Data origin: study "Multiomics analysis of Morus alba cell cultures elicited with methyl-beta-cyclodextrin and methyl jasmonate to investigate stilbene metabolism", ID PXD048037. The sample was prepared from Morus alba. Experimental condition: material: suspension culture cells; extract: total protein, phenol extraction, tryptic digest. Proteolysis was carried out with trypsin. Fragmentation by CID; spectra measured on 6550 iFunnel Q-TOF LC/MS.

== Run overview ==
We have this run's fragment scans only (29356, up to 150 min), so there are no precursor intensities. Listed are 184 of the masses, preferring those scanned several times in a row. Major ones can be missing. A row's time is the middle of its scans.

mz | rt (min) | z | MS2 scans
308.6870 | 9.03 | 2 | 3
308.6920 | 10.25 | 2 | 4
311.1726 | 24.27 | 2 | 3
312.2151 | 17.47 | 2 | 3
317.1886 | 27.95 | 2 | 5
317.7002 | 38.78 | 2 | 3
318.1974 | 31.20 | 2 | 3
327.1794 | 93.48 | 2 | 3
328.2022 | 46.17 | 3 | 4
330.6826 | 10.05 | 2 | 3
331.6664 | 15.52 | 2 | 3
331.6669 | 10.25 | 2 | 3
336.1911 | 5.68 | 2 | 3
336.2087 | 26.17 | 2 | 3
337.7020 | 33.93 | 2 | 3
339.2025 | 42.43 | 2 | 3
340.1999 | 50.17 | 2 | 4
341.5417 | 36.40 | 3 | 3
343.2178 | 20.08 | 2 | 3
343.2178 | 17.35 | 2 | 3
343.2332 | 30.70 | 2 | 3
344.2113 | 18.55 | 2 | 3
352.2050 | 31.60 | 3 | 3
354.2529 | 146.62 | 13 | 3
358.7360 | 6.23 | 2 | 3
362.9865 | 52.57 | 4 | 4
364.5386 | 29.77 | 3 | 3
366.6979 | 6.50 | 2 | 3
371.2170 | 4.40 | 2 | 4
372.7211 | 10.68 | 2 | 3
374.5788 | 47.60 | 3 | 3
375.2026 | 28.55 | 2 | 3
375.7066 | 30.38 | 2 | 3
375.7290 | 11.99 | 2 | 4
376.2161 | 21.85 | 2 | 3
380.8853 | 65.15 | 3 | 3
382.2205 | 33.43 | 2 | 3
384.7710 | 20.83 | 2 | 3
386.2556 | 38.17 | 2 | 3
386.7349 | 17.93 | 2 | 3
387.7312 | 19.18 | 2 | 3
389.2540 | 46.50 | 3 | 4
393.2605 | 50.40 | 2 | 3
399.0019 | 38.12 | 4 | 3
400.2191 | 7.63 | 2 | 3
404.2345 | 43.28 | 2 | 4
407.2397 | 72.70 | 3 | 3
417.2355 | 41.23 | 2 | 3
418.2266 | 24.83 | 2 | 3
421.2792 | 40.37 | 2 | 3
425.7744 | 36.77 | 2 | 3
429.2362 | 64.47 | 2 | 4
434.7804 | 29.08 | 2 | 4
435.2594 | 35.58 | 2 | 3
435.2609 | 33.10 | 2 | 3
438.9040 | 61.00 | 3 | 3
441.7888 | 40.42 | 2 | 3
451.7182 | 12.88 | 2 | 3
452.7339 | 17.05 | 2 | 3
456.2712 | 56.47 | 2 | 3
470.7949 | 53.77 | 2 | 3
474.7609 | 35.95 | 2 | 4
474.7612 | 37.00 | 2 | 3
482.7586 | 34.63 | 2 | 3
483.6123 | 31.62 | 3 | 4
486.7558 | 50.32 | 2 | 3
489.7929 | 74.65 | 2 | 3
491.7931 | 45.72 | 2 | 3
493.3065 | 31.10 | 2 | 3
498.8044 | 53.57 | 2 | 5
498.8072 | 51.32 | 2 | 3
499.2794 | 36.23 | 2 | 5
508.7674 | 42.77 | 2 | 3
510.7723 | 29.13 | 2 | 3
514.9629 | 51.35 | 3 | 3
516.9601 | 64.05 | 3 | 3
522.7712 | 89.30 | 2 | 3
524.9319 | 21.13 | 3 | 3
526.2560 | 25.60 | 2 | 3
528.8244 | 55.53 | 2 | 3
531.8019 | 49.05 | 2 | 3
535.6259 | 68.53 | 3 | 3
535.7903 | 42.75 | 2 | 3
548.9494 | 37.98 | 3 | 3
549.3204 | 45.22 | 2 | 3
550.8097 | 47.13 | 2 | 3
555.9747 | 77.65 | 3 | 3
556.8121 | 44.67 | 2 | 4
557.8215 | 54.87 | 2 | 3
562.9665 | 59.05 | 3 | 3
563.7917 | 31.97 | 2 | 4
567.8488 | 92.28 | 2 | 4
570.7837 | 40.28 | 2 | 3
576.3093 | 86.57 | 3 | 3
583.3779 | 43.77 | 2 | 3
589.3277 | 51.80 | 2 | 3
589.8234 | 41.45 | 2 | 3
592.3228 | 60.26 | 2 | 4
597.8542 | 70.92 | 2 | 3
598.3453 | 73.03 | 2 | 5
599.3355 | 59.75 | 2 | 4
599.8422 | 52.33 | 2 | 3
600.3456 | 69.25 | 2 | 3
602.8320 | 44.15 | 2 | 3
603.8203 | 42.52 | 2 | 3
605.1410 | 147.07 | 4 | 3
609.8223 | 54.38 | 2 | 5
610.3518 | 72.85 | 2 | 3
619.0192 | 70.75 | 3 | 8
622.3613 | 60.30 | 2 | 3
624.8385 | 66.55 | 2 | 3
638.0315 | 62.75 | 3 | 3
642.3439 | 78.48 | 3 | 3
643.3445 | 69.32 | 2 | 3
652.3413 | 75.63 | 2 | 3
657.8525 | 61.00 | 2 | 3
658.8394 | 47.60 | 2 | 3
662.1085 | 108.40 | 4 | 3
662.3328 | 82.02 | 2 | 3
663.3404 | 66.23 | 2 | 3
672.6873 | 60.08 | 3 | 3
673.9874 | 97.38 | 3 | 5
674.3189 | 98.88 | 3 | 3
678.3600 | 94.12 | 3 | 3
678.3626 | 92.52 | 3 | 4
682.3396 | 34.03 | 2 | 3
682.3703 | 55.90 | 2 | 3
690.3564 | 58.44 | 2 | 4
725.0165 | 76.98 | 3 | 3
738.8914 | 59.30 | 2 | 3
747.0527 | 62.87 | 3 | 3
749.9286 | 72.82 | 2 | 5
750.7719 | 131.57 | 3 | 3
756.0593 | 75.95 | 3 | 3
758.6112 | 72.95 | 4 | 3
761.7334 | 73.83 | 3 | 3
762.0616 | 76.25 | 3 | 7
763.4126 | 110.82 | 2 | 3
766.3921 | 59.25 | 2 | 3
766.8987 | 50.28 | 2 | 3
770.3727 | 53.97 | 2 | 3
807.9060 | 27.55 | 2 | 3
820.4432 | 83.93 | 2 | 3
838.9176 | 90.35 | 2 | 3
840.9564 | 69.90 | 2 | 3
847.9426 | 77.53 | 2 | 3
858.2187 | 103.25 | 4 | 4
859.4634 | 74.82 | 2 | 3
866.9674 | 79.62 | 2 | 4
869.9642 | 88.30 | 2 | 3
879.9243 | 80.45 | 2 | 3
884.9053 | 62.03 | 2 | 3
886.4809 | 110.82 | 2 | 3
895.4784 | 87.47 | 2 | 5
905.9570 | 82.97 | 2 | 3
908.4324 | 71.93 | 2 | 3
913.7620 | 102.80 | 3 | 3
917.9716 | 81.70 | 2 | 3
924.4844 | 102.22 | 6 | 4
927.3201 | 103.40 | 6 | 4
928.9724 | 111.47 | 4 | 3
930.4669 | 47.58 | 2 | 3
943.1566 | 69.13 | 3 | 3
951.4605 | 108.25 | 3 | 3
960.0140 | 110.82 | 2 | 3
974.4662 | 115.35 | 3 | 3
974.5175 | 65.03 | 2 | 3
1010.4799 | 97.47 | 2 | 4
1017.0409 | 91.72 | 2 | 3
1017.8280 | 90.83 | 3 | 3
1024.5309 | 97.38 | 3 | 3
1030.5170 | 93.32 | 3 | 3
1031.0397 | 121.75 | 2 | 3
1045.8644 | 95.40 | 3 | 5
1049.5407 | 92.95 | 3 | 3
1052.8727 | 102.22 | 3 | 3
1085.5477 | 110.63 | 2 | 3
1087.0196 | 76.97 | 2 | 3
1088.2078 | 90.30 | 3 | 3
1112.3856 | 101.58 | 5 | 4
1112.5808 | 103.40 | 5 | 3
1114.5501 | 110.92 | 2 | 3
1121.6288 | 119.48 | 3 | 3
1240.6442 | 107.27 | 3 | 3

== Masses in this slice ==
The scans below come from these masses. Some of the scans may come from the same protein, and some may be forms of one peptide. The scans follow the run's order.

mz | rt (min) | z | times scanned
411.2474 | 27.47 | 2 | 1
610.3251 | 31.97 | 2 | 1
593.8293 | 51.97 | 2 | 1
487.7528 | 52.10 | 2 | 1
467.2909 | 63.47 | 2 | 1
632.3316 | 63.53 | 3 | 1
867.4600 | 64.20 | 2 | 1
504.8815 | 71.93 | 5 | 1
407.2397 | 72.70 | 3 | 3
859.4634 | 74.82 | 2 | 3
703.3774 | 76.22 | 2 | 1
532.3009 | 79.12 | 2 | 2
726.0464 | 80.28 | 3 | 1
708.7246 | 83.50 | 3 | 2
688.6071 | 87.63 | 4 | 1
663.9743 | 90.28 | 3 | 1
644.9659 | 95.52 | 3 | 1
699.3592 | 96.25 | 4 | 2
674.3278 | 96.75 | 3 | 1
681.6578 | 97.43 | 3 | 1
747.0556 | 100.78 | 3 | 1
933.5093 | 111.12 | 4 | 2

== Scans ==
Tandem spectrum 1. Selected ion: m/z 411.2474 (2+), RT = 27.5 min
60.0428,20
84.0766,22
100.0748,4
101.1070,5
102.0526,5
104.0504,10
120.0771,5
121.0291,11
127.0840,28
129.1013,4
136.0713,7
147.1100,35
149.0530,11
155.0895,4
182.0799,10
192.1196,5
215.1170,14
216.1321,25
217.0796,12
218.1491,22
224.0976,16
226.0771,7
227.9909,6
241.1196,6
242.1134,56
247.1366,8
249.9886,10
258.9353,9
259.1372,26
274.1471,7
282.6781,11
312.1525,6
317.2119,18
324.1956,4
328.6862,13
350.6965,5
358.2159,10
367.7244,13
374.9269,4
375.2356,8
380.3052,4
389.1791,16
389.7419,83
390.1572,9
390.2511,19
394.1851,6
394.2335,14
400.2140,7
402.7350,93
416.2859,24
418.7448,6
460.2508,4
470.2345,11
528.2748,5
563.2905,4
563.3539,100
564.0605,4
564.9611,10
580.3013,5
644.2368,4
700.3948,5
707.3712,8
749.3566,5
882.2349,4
Putative peptide: SK(carb)FVVAK
Chance of being right: 90%
From: Prohibitin (L484_017655, W9S8G3, Morus notabilis)
Ion assignments:
60.0428  a(1)
101.1070  imm(K)
120.0771  imm(F)
129.1013  y(1)-H2O
147.1100  y(1)
218.1491  y(2)
242.1134  b(2)-NH3
259.1372  b(2)
317.2119  y(3)
367.7244  y(6) 2+
389.1791  b(3)-NH3
402.7350  precursor-NH3 2+
416.2859  y(4)
563.3539  y(5)

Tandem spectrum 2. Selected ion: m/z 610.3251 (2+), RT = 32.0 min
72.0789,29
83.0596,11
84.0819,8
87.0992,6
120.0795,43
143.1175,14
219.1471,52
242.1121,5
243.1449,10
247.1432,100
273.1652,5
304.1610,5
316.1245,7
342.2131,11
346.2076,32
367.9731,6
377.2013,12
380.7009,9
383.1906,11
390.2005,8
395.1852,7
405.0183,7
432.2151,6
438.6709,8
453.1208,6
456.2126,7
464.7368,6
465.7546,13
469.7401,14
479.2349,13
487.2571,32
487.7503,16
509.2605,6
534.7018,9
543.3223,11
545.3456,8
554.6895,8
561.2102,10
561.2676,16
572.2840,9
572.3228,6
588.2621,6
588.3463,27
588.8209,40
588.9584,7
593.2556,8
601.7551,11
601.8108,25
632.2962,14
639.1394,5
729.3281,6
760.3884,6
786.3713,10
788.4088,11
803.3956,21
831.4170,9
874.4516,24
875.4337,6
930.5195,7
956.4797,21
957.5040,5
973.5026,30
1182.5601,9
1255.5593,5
Putative peptide: FVVAK(carb)AEQER
Chance of being right: 90%
From: Prohibitin (L484_017655, W9S8G3, Morus notabilis)
Ion assignments:
72.0789  imm(V)
120.0795  imm(F)
219.1471  a(2)
243.1449  internal-AK(carb)
247.1432  b(2)
304.1610  y(2)
342.2131  internal-VAK(carb)
346.2076  b(3)
432.2151  y(3)
487.2571  y(8) 2+
561.2676  y(4)
588.3463  b(5)
601.8108  precursor-NH3 2+
632.2962  y(5)
786.3713  y(6)-NH3
803.3956  y(6)
874.4516  y(7)
956.4797  y(8)-NH3
973.5026  y(8)

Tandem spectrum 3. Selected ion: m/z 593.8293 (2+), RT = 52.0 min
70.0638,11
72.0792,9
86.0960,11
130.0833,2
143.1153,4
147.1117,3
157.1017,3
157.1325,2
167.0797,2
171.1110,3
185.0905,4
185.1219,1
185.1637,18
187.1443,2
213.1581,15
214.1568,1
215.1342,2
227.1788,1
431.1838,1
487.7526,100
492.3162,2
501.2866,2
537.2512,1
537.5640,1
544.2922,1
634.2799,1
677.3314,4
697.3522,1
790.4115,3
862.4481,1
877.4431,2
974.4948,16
Putative peptide: VLPSIGNEVMK
Chance of being right: 99%
From: Prohibitin (L484_017655, W9S8G3, Morus notabilis)
Ion assignments:
70.0638  imm(P)
72.0792  imm(V)
86.0960  imm(L/I)
147.1117  y(1)
167.0797  internal-PS-H2O
171.1110  internal-IG
185.0905  internal-PS
185.1637  a(2)
213.1581  b(2)
487.7526  y(9) 2+
492.3162  b(5)-H2O
544.2922  y(10) 2+
677.3314  y(6)
790.4115  y(7)
877.4431  y(8)
974.4948  y(9)

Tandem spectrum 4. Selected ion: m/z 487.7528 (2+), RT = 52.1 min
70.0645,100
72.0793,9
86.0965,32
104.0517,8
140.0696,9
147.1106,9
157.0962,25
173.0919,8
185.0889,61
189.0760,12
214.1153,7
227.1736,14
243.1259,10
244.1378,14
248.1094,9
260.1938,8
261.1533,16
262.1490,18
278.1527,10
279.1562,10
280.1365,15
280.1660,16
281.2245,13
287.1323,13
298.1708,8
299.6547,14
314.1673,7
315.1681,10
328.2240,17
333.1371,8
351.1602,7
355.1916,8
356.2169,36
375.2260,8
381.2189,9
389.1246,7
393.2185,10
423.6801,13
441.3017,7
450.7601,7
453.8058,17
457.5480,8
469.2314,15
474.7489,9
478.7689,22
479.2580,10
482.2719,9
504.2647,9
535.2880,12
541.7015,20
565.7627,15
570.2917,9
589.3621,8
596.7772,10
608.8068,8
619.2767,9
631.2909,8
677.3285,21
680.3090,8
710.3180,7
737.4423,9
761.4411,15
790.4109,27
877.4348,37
Against scan 3, this peptide measures about 212.15 Da lighter. Recurring here: scan 3's y(1), y(6), y(7) and y(8).
Putative peptide: PSIGNEVMK
Chance of being right: 99%
From: Prohibitin (L484_017655, W9S8G3, Morus notabilis)
Ion assignments:
70.0645  imm(P)
72.0793  imm(V)
86.0965  imm(L/I)
104.0517  imm(M)
147.1106  y(1)
157.0962  a(2)
185.0889  b(2)
278.1527  y(2)
280.1660  b(3)-H2O
298.1708  b(3)
355.1916  b(4)
469.2314  b(5)
677.3285  y(6)
680.3090  b(7)-NH3
790.4109  y(7)
877.4348  y(8)

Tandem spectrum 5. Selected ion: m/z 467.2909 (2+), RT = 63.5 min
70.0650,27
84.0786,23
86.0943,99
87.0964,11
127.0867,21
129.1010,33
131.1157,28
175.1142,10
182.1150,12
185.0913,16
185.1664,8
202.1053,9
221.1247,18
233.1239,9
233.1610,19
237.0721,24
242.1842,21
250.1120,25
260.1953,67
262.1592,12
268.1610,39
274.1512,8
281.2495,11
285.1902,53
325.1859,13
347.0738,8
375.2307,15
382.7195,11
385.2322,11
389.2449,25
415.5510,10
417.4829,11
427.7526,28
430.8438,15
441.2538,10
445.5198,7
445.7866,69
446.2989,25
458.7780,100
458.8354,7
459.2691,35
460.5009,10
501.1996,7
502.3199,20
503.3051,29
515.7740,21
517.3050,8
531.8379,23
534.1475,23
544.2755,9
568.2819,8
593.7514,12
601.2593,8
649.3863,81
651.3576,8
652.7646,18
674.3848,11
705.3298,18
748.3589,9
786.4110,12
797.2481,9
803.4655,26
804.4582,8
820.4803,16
Putative peptide: LK(carb)FLELK
Chance of being right: 90%
From: Actin-depolymerizing factor 2 (L484_025394, W9RCV0, Morus notabilis)
Ion assignments:
86.0943  imm(L/I)
87.0964  imm(L/I) 13C
129.1010  y(1)-H2O
242.1842  y(2)-H2O
260.1953  y(2)
268.1610  b(2)-NH3
285.1902  b(2)
385.2322  b(6)-H2O 2+
458.7780  precursor-NH3 2+
502.3199  y(4)
649.3863  y(5)
674.3848  b(5)
803.4655  y(6)-NH3
820.4803  y(6)

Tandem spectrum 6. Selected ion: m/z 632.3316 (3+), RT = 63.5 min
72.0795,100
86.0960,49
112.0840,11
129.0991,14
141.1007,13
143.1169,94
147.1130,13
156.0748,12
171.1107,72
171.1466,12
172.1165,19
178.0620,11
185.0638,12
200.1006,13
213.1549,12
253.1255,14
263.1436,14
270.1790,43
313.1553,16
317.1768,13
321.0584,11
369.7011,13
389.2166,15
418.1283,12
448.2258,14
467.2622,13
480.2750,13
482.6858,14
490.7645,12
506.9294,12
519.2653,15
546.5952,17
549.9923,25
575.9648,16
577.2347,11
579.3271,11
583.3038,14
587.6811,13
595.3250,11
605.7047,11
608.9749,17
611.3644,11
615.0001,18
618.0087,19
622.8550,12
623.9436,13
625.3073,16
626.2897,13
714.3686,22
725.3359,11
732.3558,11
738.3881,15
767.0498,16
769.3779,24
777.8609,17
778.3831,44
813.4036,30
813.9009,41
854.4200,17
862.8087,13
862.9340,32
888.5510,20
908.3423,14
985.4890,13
Putative peptide: AVVAQFNADQLLTDRPH
Chance of being right: 70%
From: Prohibitin (L484_017655, W9S8G3, Morus notabilis), if the peptide is right
Ion assignments:
72.0795  imm(V)
86.0960  imm(L/I)
143.1169  a(2)
156.0748  y(1)
171.1107  b(2)
200.1006  internal-AQ
253.1255  y(2)
270.1790  b(3)
313.1553  y(5) 2+
369.7011  y(6) 2+
583.3038  y(10) 2+
625.3073  y(5)
738.3881  y(6)
769.3779  y(13)-NH3 2+
813.4036  y(14) 2+
813.9009  y(14) 2+ 13C
854.4200  y(15)-NH3 2+
862.9340  y(15) 2+

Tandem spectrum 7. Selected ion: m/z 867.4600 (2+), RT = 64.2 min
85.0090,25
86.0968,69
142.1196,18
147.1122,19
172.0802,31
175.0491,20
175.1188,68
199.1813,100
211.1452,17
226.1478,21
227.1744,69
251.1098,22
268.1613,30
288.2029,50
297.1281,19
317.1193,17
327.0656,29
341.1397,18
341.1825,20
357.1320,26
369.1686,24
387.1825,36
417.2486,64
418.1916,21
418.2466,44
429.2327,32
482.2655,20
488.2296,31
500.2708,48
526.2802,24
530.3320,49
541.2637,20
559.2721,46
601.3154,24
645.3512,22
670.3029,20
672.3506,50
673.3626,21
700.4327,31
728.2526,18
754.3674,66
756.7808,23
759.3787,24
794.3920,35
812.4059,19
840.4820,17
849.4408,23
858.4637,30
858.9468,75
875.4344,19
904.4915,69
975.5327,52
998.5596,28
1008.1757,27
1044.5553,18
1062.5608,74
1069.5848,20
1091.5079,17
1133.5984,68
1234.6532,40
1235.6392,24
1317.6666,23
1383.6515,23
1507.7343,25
Putative peptide: LISDATASAGM(ox)GLIELR
Chance of being right: 99%
From: Prohibitin (L484_017655, W9S8G3, Morus notabilis)
Ion assignments:
86.0968  imm(L/I)
175.1188  y(1)
199.1813  a(2)
227.1744  b(2)
288.2029  y(2)
417.2486  y(3)
429.2327  b(4)
482.2655  b(5)-H2O
500.2708  b(5)
530.3320  y(4)
601.3154  b(6)
672.3506  b(7)
700.4327  y(6)
754.3674  y(15) 2+
759.3787  b(8)
812.4059  b(9)-H2O
858.4637  precursor-H2O 2+
858.9468  precursor-NH3 2+
904.4915  y(8)
975.5327  y(9)
998.5596  y(10)-CH4SO
1044.5553  y(10)-H2O
1062.5608  y(10)
1091.5079  b(12)
1133.5984  y(11)
1234.6532  y(12)
1317.6666  b(14)
1507.7343  y(15)

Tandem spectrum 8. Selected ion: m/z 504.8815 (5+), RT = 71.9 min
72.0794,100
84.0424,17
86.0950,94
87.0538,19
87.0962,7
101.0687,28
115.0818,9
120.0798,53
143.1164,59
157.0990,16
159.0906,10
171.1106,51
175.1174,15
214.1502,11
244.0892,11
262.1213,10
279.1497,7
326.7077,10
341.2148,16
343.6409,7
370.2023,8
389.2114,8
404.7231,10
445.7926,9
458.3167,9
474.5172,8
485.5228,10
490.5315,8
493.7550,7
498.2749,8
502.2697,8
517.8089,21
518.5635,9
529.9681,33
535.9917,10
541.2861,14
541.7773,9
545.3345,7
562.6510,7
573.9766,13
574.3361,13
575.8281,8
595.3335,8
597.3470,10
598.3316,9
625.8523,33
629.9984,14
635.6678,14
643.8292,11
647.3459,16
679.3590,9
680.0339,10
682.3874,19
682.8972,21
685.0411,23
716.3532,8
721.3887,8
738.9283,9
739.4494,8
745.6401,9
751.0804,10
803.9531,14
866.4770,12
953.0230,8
Putative peptide: AVVAQFNADQLLTDRPHVSALVR
Chance of being right: 99%
From: Prohibitin (L484_017655, W9S8G3, Morus notabilis)
Ion assignments:
72.0794  imm(V)
84.0424  imm(Q-NH3)
86.0950  imm(L/I)
87.0538  imm(N)
101.0687  imm(Q)
120.0798  imm(F)
143.1164  a(2)
171.1106  b(2)
175.1174  y(1)
244.0892  internal-DQ
341.2148  b(4)
517.8089  y(9) 2+
545.3345  y(5)
573.9766  y(15) 3+
598.3316  b(6)-H2O
625.8523  y(11) 2+
682.3874  y(12) 2+
738.9283  y(13) 2+

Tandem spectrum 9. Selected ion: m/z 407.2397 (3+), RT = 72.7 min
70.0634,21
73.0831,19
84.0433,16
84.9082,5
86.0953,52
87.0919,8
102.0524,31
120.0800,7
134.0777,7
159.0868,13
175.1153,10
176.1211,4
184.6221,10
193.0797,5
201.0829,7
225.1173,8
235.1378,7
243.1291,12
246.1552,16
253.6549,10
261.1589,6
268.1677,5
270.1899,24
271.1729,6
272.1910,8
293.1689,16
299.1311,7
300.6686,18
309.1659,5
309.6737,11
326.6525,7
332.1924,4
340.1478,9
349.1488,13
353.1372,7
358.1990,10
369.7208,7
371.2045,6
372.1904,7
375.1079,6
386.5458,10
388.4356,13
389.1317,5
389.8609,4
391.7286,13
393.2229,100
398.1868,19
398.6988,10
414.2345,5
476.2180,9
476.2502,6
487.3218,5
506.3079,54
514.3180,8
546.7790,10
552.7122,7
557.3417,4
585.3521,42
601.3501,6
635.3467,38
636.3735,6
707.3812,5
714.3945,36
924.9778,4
Putative peptide: RIPFAELFAR
Chance of being right: 90%
From: mitochondrial processing peptidase (L484_021009, W9QID6, Morus notabilis)
Ion assignments:
70.0634  imm(P)
84.0433  imm(E-H2O)
86.0953  imm(L/I)
120.0800  imm(F)
246.1552  y(2)
253.6549  y(4) 2+
261.1589  internal-LF
270.1899  b(2)
393.2229  y(3)
414.2345  b(7) 2+
506.3079  y(4)
514.3180  b(4)
585.3521  b(5)
635.3467  y(5)
714.3945  b(6)

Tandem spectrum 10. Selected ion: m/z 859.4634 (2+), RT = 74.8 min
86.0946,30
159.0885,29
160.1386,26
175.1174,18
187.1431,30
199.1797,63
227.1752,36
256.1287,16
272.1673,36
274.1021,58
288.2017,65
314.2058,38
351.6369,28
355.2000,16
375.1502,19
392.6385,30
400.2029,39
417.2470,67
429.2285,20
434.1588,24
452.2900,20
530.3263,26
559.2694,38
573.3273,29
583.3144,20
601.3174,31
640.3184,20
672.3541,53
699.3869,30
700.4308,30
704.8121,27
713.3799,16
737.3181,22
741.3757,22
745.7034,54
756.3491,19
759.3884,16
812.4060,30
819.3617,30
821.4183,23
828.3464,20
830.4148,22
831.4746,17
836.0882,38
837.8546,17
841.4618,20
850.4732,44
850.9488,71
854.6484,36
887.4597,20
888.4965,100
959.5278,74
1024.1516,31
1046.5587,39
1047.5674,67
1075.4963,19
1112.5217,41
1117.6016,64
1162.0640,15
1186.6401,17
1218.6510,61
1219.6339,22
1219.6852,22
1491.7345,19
Relative to scan 7, this peptide measures about 15.99 Da lighter. Recurring here: scan 7's b(6), b(7), b(8), y(1), y(2), y(3), y(4) and y(6). Moved by the same mass: scan 7's b(12) to 1075.4963, y(8) to 888.4965, y(9) to 959.5278, y(10) to 1046.5587, y(11) to 1117.6016.
Putative peptide: LISDATASAGMGLIELR
Chance of being right: 99%
From: Prohibitin (L484_017655, W9S8G3, Morus notabilis)
Ion assignments:
86.0946  imm(L/I)
175.1174  y(1)
199.1797  a(2)
227.1752  b(2)
274.1021  internal-SDA
288.2017  y(2)
314.2058  b(3)
375.1502  internal-SDAT
417.2470  y(3)
429.2285  b(4)
530.3263  y(4)
583.3144  b(6)-H2O
601.3174  b(6)
672.3541  b(7)
700.4308  y(6)
741.3757  b(8)-H2O
759.3884  b(8)
812.4060  b(9)-H2O
830.4148  b(9)
831.4746  y(7)
850.9488  precursor-NH3 2+
887.4597  b(10)
888.4965  y(8)
959.5278  y(9)
1046.5587  y(10)
1075.4963  b(12)
1117.6016  y(11)
1218.6510  y(12)
1491.7345  y(15)

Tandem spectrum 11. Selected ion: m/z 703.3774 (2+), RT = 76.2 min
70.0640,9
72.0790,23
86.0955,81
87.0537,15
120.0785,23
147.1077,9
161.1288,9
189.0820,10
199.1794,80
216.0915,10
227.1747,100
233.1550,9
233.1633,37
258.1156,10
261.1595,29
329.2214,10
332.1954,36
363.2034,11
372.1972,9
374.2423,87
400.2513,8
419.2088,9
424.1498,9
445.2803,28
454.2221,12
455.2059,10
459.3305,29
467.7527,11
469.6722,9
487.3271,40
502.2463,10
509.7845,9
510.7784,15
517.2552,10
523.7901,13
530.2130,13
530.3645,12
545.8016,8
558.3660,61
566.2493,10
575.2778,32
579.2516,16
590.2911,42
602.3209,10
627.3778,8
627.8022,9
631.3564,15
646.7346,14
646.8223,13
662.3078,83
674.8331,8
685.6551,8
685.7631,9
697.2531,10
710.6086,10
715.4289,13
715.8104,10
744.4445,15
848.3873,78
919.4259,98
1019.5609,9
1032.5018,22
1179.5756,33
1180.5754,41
Putative peptide: IIFIAWSPDTSR
Chance of being right: 99%
From: Actin-depolymerizing factor 2 (L484_025394, W9RCV0, Morus notabilis)
Ion assignments:
70.0640  imm(P)
86.0955  imm(L/I)
120.0785  imm(F)
199.1794  a(2)
227.1747  b(2)
233.1633  internal-IF-CO
261.1595  internal-IF
332.1954  internal-FIA
374.2423  b(3)
445.2803  internal-IFIA
459.3305  a(4)
487.3271  b(4)
530.3645  a(5)
558.3660  b(5)
575.2778  y(5)
590.2911  y(10) 2+
662.3078  y(6)
744.4445  b(6)
848.3873  y(7)
919.4259  y(8)
1032.5018  y(9)
1179.5756  y(10)
1180.5754  y(10) 13C

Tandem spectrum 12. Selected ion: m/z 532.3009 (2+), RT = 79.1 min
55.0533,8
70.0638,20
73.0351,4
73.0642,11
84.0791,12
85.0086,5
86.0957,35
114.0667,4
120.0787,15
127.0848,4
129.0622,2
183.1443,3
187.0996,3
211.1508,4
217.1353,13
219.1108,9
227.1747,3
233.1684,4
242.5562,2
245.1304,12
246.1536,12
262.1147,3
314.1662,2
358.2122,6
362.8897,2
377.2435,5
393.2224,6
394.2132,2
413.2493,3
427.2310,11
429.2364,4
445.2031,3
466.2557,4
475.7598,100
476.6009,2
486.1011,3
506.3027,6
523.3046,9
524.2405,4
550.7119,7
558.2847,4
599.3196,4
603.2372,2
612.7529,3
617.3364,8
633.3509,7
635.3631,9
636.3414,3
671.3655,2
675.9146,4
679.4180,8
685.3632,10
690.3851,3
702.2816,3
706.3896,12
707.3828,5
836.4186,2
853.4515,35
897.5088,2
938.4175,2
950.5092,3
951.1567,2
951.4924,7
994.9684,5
Compared with scan 9, this peptide measures about 156.11 Da lighter. The peaks in common include that scan's y(2), y(3) and y(4). Moved by the same mass: scan 9's b(4) to 358.2122 (b(3) here), b(6) to 558.2847 (b(5) here).
Putative peptide: IPFAELFAR
Chance of being right: 99%
From: mitochondrial processing peptidase (L484_021009, W9QID6, Morus notabilis)
Ion assignments:
70.0638  imm(P)
86.0957  imm(L/I)
120.0787  imm(F)
219.1108  internal-FA
246.1536  y(2)
358.2122  b(3)
393.2224  y(3)
427.2310  y(7) 2+
445.2031  internal-PFAE
475.7598  y(8) 2+
506.3027  y(4)
523.3046  precursor-H2O 2+
558.2847  b(5)
617.3364  y(5)-H2O
635.3631  y(5)
671.3655  b(6)
706.3896  y(6)
836.4186  y(7)-NH3
853.4515  y(7)
950.5092  y(8)

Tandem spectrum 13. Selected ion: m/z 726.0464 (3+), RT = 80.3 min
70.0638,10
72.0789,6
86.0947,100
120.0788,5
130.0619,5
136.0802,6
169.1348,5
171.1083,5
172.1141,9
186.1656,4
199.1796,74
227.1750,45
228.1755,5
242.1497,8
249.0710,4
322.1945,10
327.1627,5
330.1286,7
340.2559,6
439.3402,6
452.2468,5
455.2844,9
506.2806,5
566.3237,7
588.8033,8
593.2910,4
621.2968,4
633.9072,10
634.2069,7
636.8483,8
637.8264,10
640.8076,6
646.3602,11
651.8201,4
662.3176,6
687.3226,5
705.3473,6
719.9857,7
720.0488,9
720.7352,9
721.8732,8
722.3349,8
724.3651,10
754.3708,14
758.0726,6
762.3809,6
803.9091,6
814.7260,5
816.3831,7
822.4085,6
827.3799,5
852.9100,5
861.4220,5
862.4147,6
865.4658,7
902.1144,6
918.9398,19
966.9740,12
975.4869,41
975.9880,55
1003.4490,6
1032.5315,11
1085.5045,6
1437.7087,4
Putative peptide: ILLDDVAITHLSYSPEFSR
Chance of being right: 99%
From: Prohibitin (L484_017655, W9S8G3, Morus notabilis)
Ion assignments:
70.0638  imm(P)
72.0789  imm(V)
86.0947  imm(L/I)
120.0788  imm(F)
199.1796  a(2)
227.1750  b(2)
330.1286  internal-DDV
340.2559  b(3)
455.2844  b(4)
646.3602  b(12) 2+
662.3176  y(11) 2+
720.0488  precursor-H2O 3+
722.3349  y(6)
754.3708  y(13) 2+
803.9091  y(14) 2+
852.9100  y(15)-NH3 2+
861.4220  y(15) 2+
918.9398  y(16) 2+
966.9740  y(17)-NH3 2+
975.4869  y(17) 2+
975.9880  y(17) 2+ 13C
1085.5045  y(9)

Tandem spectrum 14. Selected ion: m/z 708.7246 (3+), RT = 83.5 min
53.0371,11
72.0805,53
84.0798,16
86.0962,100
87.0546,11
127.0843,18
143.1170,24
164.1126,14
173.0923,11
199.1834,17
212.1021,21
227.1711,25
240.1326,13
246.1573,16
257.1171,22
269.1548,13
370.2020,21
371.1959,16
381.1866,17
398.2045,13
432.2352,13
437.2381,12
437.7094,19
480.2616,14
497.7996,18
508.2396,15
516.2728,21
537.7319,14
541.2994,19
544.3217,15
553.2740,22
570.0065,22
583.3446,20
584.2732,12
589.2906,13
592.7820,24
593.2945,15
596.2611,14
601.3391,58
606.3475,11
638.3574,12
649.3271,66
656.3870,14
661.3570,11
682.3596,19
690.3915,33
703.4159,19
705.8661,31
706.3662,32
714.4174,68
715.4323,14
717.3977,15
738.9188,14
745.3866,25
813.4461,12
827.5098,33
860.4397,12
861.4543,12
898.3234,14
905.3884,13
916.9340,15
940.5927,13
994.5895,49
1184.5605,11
Putative peptide: SPNVAYLPGGNNLLLGLNAGR(me)
Chance of being right: 40%
From: Prohibitin (L484_017655, W9S8G3, Morus notabilis), if the peptide is right
Ion assignments:
72.0805  imm(V)
86.0962  imm(L/I)
87.0546  imm(N)
212.1021  internal-PGG
246.1573  y(2)
398.2045  b(4)
544.3217  y(5)
553.2740  internal-PGGNNL
601.3391  y(6)
690.3915  y(14) 2+
714.4174  y(7)
717.3977  a(7)
745.3866  b(7)
827.5098  y(8)
940.5927  y(9)
1184.5605  b(12)

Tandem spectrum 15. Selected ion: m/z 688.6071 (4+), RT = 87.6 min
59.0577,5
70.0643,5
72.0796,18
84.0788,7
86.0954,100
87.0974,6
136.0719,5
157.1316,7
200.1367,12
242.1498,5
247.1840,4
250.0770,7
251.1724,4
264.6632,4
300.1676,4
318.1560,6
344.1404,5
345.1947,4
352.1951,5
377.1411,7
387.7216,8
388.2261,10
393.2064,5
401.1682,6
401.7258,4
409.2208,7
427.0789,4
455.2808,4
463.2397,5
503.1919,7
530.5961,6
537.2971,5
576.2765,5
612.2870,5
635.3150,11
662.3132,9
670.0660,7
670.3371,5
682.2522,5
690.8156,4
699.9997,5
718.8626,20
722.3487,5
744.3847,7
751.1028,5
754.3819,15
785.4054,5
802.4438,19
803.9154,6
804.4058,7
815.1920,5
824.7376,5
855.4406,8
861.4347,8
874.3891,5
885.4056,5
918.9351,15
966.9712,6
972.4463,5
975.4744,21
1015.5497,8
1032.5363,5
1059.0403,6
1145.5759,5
Against scan 13, the neutral mass is about 575.28 Da heavier. Recurring here: that scan's y(6), y(11) 2+, y(13) 2+, y(14) 2+, y(15) 2+, y(16) 2+ and y(17) 2+. Shifted by that mass: that scan's b(2) to 802.4438 (b(7) here).
Putative peptide: AKDFNILLDDVAITHLSYSPEFSR
Chance of being right: 99%
From: Prohibitin (L484_017655, W9S8G3, Morus notabilis)
Ion assignments:
70.0643  imm(P)
72.0796  imm(V)
86.0954  imm(L/I)
87.0974  imm(L/I) 13C
200.1367  b(2)
318.1560  y(5) 2+
352.1951  internal-ITH
393.2064  b(7)-NH3 2+
401.1682  internal-DDVA
401.7258  b(7) 2+
409.2208  y(3)
576.2765  b(5)
635.3150  y(5)
662.3132  y(11) 2+
718.8626  y(12) 2+
722.3487  y(6)
754.3819  y(13) 2+
785.4054  b(7)-NH3
802.4438  b(7)
803.9154  y(14) 2+
861.4347  y(15) 2+
885.4056  y(7)
918.9351  y(16) 2+
966.9712  y(17)-NH3 2+
972.4463  y(8)
975.4744  y(17) 2+
1015.5497  b(18) 2+
1059.0403  b(19) 2+
1145.5759  b(10)

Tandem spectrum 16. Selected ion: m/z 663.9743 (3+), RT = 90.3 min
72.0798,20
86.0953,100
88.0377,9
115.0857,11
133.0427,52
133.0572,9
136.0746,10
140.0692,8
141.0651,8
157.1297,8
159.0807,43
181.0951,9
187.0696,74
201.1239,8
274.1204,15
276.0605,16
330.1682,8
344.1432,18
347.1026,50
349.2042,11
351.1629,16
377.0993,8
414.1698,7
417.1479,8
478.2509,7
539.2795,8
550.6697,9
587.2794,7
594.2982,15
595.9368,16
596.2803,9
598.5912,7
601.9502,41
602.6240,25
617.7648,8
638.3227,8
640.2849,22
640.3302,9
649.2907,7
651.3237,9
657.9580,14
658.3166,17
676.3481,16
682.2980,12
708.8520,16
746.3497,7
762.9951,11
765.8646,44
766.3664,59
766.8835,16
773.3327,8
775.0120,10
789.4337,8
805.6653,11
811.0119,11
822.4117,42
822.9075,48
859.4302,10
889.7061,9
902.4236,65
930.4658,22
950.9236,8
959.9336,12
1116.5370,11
Putative peptide: ADC(cam)LDDLAWAIMHETTK
Chance of being right: 99%
From: mitochondrial processing peptidase (L484_021009, W9QID6, Morus notabilis)
Ion assignments:
86.0953  imm(L/I)
88.0377  imm(D)
133.0427  imm(C(cam))
187.0696  b(2)
274.1204  internal-C(cam)L
344.1432  internal-LDD
347.1026  b(3)
349.2042  y(3)
478.2509  y(4)
594.2982  y(10) 2+
601.9502  y(15) 3+
657.9580  precursor-H2O 3+
746.3497  y(6)
765.8646  y(13) 2+
766.3664  y(13) 2+ 13C
822.4117  y(14) 2+
822.9075  y(14) 2+ 13C
859.4302  y(7)
902.4236  y(15) 2+
930.4658  y(8)
950.9236  y(16)-H2O 2+
959.9336  y(16) 2+
1116.5370  y(9)

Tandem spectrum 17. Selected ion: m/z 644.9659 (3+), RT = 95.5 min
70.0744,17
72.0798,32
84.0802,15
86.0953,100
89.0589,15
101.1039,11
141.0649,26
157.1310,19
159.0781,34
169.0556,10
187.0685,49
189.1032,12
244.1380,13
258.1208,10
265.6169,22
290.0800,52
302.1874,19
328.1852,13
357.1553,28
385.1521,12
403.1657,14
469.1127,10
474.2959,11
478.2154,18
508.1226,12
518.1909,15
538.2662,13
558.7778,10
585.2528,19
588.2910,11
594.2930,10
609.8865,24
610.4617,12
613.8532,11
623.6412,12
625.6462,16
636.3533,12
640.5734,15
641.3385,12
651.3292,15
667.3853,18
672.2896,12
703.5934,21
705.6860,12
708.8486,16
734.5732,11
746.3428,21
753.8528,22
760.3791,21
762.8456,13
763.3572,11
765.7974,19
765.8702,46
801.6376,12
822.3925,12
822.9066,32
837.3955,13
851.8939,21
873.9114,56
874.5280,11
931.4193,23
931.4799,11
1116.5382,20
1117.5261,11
Relative to scan 16, the neutral mass is about 57.03 Da lighter. Shared peaks include that scan's b(2), y(6), y(9), y(10) 2+, y(13) 2+ and y(14) 2+. Moved by the same mass, divided by the ion's charge: that scan's b(3) to 290.0800, y(15) 2+ to 873.9114, y(16) 2+ to 931.4193.
Putative peptide: ADCLDDLAWAIMHETTK
Chance of being right: 99%
From: mitochondrial processing peptidase (L484_021009, W9QID6, Morus notabilis)
Ion assignments:
84.0802  imm(K-NH3)
86.0953  imm(L/I)
159.0781  a(2)
187.0685  b(2)
290.0800  b(3)
385.1521  b(4)-H2O
403.1657  b(4)
518.1909  b(5)
558.7778  y(9) 2+
594.2930  y(10) 2+
746.3428  y(6)
765.8702  y(13) 2+
822.3925  y(14) 2+
873.9114  y(15) 2+
931.4193  y(16) 2+
1116.5382  y(9)

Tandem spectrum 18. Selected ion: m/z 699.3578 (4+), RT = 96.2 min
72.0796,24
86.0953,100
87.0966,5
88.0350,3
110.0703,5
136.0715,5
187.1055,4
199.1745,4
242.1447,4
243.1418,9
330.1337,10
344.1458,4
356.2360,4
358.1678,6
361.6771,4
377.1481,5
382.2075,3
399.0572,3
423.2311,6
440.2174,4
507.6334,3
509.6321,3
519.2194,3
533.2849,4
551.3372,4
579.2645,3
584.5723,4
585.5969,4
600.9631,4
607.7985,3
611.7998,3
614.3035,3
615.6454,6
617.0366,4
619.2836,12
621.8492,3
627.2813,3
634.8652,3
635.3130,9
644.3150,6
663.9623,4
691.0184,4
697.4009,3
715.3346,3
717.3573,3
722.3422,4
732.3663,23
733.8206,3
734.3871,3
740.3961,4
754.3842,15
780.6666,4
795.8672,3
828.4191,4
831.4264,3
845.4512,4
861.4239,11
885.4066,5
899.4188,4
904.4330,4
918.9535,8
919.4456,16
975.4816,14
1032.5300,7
Compared with scan 15, this peptide measures about 43.00 Da heavier. Shared peaks include that scan's y(5), y(6), y(7), y(13) 2+, y(15) 2+, y(16) 2+ and y(17) 2+. Shifted by that mass, divided by the ion's charge: scan 15's b(2) to 243.1418, b(5) to 619.2836, b(7) to 845.4512, b(7) 2+ to 423.2311.
Putative peptide: AK(carb)DFNILLDDVAITHLSYSPEFSR
Chance of being right: 75%
Also possible: (carb)-AKDFNILLDDVAITHLSYSPEFSR, probability 15%
The doubt is over which residue is modified.
From: Prohibitin (L484_017655, W9S8G3, Morus notabilis)
Ion assignments under the best match:
72.0796  imm(V)
86.0953  imm(L/I)
110.0703  imm(H)
243.1418  b(2)
344.1458  internal-LDD
358.1678  b(3)
361.6771  y(6) 2+
377.1481  internal-DFN
423.2311  b(7) 2+
611.7998  y(10) 2+
619.2836  b(5)
635.3130  y(5)
715.3346  b(6)-NH3
722.3422  y(6)
732.3663  b(6)
754.3842  y(13) 2+
828.4191  b(7)-NH3
845.4512  b(7)
861.4239  y(15) 2+
885.4066  y(7)
918.9535  y(16) 2+
975.4816  y(17) 2+

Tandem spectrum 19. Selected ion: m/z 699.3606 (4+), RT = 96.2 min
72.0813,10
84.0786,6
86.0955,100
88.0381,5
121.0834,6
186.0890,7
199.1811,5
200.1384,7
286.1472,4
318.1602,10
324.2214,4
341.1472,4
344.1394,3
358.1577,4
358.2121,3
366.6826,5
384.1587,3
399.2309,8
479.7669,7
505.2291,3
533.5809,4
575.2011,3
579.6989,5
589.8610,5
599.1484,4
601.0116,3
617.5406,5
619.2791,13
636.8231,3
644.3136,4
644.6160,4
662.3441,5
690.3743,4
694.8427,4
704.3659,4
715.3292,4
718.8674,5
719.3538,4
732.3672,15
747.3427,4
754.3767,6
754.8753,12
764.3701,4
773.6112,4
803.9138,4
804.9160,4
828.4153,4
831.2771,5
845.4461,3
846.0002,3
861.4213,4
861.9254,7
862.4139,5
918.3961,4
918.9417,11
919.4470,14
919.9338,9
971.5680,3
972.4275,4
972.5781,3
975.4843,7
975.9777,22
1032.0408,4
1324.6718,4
Putative peptide: (carb)-AKDFNILLDDVAITHLSYSPEFSR
Chance of being right: 15%
Also possible: AK(carb)DFNILLDDVAITHLSYSPEFSR, probability 10%
The doubt is over which residue is modified.
From: Prohibitin (L484_017655, W9S8G3, Morus notabilis), if the peptide is right
Ion assignments under the best match:
72.0813  imm(V)
86.0955  imm(L/I)
88.0381  imm(D)
318.1602  y(5) 2+
341.1472  b(3)-NH3
366.6826  b(6) 2+
479.7669  b(8) 2+
619.2791  b(5)
694.8427  precursor-H2O 4+
704.3659  a(6)
715.3292  b(6)-NH3
718.8674  y(12) 2+
732.3672  b(6)
754.3767  y(13) 2+
803.9138  y(14) 2+
828.4153  b(7)-NH3
845.4461  b(7)
861.4213  y(15) 2+
861.9254  y(15) 2+ 13C
918.9417  y(16) 2+
919.4470  y(16) 2+ 13C
972.4275  y(8)
975.4843  y(17) 2+
1032.0408  y(18) 2+

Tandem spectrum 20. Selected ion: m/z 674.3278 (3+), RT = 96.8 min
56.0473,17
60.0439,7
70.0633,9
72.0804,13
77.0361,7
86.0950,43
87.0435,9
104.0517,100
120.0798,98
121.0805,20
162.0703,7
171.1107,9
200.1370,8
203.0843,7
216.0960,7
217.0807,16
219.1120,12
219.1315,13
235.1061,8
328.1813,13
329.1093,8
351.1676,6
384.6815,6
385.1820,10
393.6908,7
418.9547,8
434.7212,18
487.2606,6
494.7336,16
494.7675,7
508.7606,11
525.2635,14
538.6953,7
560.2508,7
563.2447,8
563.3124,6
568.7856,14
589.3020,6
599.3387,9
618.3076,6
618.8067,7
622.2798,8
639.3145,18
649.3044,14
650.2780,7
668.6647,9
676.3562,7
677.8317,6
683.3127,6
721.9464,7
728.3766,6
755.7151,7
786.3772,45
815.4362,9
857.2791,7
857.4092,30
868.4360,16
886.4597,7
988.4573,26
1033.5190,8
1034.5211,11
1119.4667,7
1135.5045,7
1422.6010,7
Putative peptide: VGISEIAESFMAFNTNYK
Chance of being right: 90%
From: mitochondrial processing peptidase (L484_021009, W9QID6, Morus notabilis)
Ion assignments:
60.0439  imm(S)
72.0804  imm(V)
86.0950  imm(L/I)
104.0517  imm(M)
120.0798  imm(F)
171.1107  internal-GI
203.0843  internal-MA
216.0960  internal-NT
217.0807  internal-SE
219.1120  internal-AF
235.1061  internal-SF
384.6815  y(6)-H2O 2+
385.1820  y(6)-NH3 2+
393.6908  y(6) 2+
494.7336  y(8) 2+
525.2635  y(4)
599.3387  b(6)
622.2798  y(5)-NH3
639.3145  y(5)
668.6647  precursor-NH3 3+
786.3772  y(6)
857.4092  y(7)
868.4360  b(9)-H2O
886.4597  b(9)
988.4573  y(8)
1033.5190  b(10)
1135.5045  y(9)

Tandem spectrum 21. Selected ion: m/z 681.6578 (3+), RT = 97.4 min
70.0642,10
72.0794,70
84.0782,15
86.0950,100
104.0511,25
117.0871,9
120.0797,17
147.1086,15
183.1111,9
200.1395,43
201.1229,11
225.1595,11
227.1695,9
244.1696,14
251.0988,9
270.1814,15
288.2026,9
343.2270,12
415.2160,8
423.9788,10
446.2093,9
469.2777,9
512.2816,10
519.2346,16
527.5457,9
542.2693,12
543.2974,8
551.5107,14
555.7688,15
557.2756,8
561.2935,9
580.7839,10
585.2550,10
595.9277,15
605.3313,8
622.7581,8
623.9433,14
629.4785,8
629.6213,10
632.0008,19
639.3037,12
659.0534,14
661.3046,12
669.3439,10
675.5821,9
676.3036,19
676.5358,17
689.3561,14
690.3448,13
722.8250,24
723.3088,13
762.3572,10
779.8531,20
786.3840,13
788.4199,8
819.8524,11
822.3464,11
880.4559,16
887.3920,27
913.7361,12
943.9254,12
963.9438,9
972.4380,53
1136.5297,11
Putative peptide: not identified

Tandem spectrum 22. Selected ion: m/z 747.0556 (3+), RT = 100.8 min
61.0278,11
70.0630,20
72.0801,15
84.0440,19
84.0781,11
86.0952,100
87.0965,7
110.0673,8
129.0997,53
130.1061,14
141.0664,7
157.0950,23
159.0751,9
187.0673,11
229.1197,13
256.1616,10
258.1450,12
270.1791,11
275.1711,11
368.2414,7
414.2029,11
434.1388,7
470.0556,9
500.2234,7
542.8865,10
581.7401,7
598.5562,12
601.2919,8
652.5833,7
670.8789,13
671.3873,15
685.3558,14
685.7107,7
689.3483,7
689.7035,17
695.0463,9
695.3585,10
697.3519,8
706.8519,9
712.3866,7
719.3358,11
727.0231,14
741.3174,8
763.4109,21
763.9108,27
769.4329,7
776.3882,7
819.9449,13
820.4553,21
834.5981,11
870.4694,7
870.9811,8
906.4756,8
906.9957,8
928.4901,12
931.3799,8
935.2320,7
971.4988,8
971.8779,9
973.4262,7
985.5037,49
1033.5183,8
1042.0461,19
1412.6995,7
Putative peptide: GVIDDTIGEGTHFLIPWLQK
Chance of being right: 75%
From: Prohibitin (L484_017655, W9S8G3, Morus notabilis), if the peptide is right
Ion assignments:
70.0630  imm(P)
72.0801  imm(V)
84.0440  imm(E-H2O)
86.0952  imm(L/I)
129.0997  a(2)
141.0664  internal-GT-H2O
157.0950  b(2)
159.0751  internal-GT
229.1197  internal-ID
258.1450  y(2)-NH3
270.1791  b(3)
275.1711  y(2)
601.2919  b(6)
671.3873  y(5)
763.4109  y(13) 2+
763.9108  y(13) 2+ 13C
819.9449  y(14) 2+
870.4694  y(15) 2+
985.5037  y(17) 2+
1033.5183  y(18)-NH3 2+
1042.0461  y(18) 2+

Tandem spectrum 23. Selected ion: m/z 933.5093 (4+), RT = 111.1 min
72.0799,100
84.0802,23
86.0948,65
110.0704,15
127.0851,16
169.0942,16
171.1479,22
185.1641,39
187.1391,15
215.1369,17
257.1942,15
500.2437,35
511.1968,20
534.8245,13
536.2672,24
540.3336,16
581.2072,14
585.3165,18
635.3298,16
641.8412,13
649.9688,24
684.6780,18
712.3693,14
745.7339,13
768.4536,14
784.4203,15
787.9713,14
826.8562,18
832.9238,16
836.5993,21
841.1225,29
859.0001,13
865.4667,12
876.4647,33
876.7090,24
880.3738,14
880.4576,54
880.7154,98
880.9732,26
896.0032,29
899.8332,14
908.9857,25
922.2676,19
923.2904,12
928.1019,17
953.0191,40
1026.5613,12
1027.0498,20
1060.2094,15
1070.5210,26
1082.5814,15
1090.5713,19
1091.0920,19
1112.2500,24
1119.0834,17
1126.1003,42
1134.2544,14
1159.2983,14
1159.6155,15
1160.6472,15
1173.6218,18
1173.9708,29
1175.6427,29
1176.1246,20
Putative peptide: VLPSIGNEVMK(carb)AVVAQFNADQLLTDRPHVSALVR
Chance of being right: 25%
Also possible: (carb)-VLPSIGNEVMKAVVAQFNADQLLTDRPHVSALVR, probability 5%
The doubt is over which residue is modified.
From: Prohibitin (L484_017655, W9S8G3, Morus notabilis), if the peptide is right
Ion assignments under the best match:
72.0799  imm(V)
86.0948  imm(L/I)
110.0704  imm(H)
185.1641  a(2)
641.8412  b(12) 2+
896.0032  y(16) 2+
953.0191  y(17) 2+
1026.5613  y(18) 2+
1090.5713  y(19) 2+
1112.2500  y(30) 3+
1119.0834  b(21)-H2O 2+
1126.1003  y(20) 2+
1173.6218  y(32) 3+
1175.6427  y(21) 2+
1176.1246  b(22)-NH3 2+

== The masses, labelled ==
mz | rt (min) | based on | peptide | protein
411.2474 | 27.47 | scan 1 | SK(carb)FVVAK | Prohibitin (W9S8G3)
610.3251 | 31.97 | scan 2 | FVVAK(carb)AEQER | Prohibitin (W9S8G3)
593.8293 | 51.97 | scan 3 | VLPSIGNEVMK | Prohibitin (W9S8G3)
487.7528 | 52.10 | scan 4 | PSIGNEVMK | Prohibitin (W9S8G3)
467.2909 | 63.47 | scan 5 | LK(carb)FLELK | Actin-depolymerizing factor 2 (W9RCV0)
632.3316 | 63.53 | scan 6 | AVVAQFNADQLLTDRPH (uncertain) | Prohibitin (W9S8G3), if the peptide is right
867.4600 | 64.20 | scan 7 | LISDATASAGM(ox)GLIELR | Prohibitin (W9S8G3)
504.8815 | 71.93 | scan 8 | AVVAQFNADQLLTDRPHVSALVR | Prohibitin (W9S8G3)
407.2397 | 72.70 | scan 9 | RIPFAELFAR | mitochondrial processing peptidase (W9QID6)
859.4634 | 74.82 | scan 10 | LISDATASAGMGLIELR | Prohibitin (W9S8G3)
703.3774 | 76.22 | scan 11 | IIFIAWSPDTSR | Actin-depolymerizing factor 2 (W9RCV0)
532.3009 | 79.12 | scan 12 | IPFAELFAR | mitochondrial processing peptidase (W9QID6)
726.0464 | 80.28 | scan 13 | ILLDDVAITHLSYSPEFSR | Prohibitin (W9S8G3)
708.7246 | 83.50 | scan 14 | SPNVAYLPGGNNLLLGLNAGR(me) (only a guess) | Prohibitin (W9S8G3), if the peptide is right
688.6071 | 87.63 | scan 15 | AKDFNILLDDVAITHLSYSPEFSR | Prohibitin (W9S8G3)
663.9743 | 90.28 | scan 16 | ADC(cam)LDDLAWAIMHETTK | mitochondrial processing peptidase (W9QID6)
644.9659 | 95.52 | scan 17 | ADCLDDLAWAIMHETTK | mitochondrial processing peptidase (W9QID6)
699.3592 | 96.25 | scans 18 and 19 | AK(carb)DFNILLDDVAITHLSYSPEFSR (site uncertain) | Prohibitin (W9S8G3)
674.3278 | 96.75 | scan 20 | VGISEIAESFMAFNTNYK | mitochondrial processing peptidase (W9QID6)
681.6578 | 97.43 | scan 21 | unassigned | -
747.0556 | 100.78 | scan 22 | GVIDDTIGEGTHFLIPWLQK (uncertain) | Prohibitin (W9S8G3), if the peptide is right
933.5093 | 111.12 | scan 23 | VLPSIGNEVMK(carb)AVVAQFNADQLLTDRPHVSALVR (only a guess) | Prohibitin (W9S8G3), if the peptide is right

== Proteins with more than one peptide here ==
- Scans 1, 2, 3, 4, 7, 8, 10, 13, 15 and 18: 8 peptides of Prohibitin (L484_017655, W9S8G3, Morus notabilis). These scans cover residues 123-156, 163-186, 201-212 and 228-244 of its 279 residues. Scans 6, 14, 19, 22 and 23 may belong here too.
- Scans 5 and 11: 2 peptides of Actin-depolymerizing factor 2 (L484_025394, W9RCV0, Morus notabilis). These scans cover residues 36-42 and 105-116 of its 159 residues.
- Scans 9, 12, 16, 17 and 20: 4 peptides of mitochondrial processing peptidase (L484_021009, W9QID6, Morus notabilis). These scans cover residues 386-403, 416-432 and 477-486 of its 534 residues.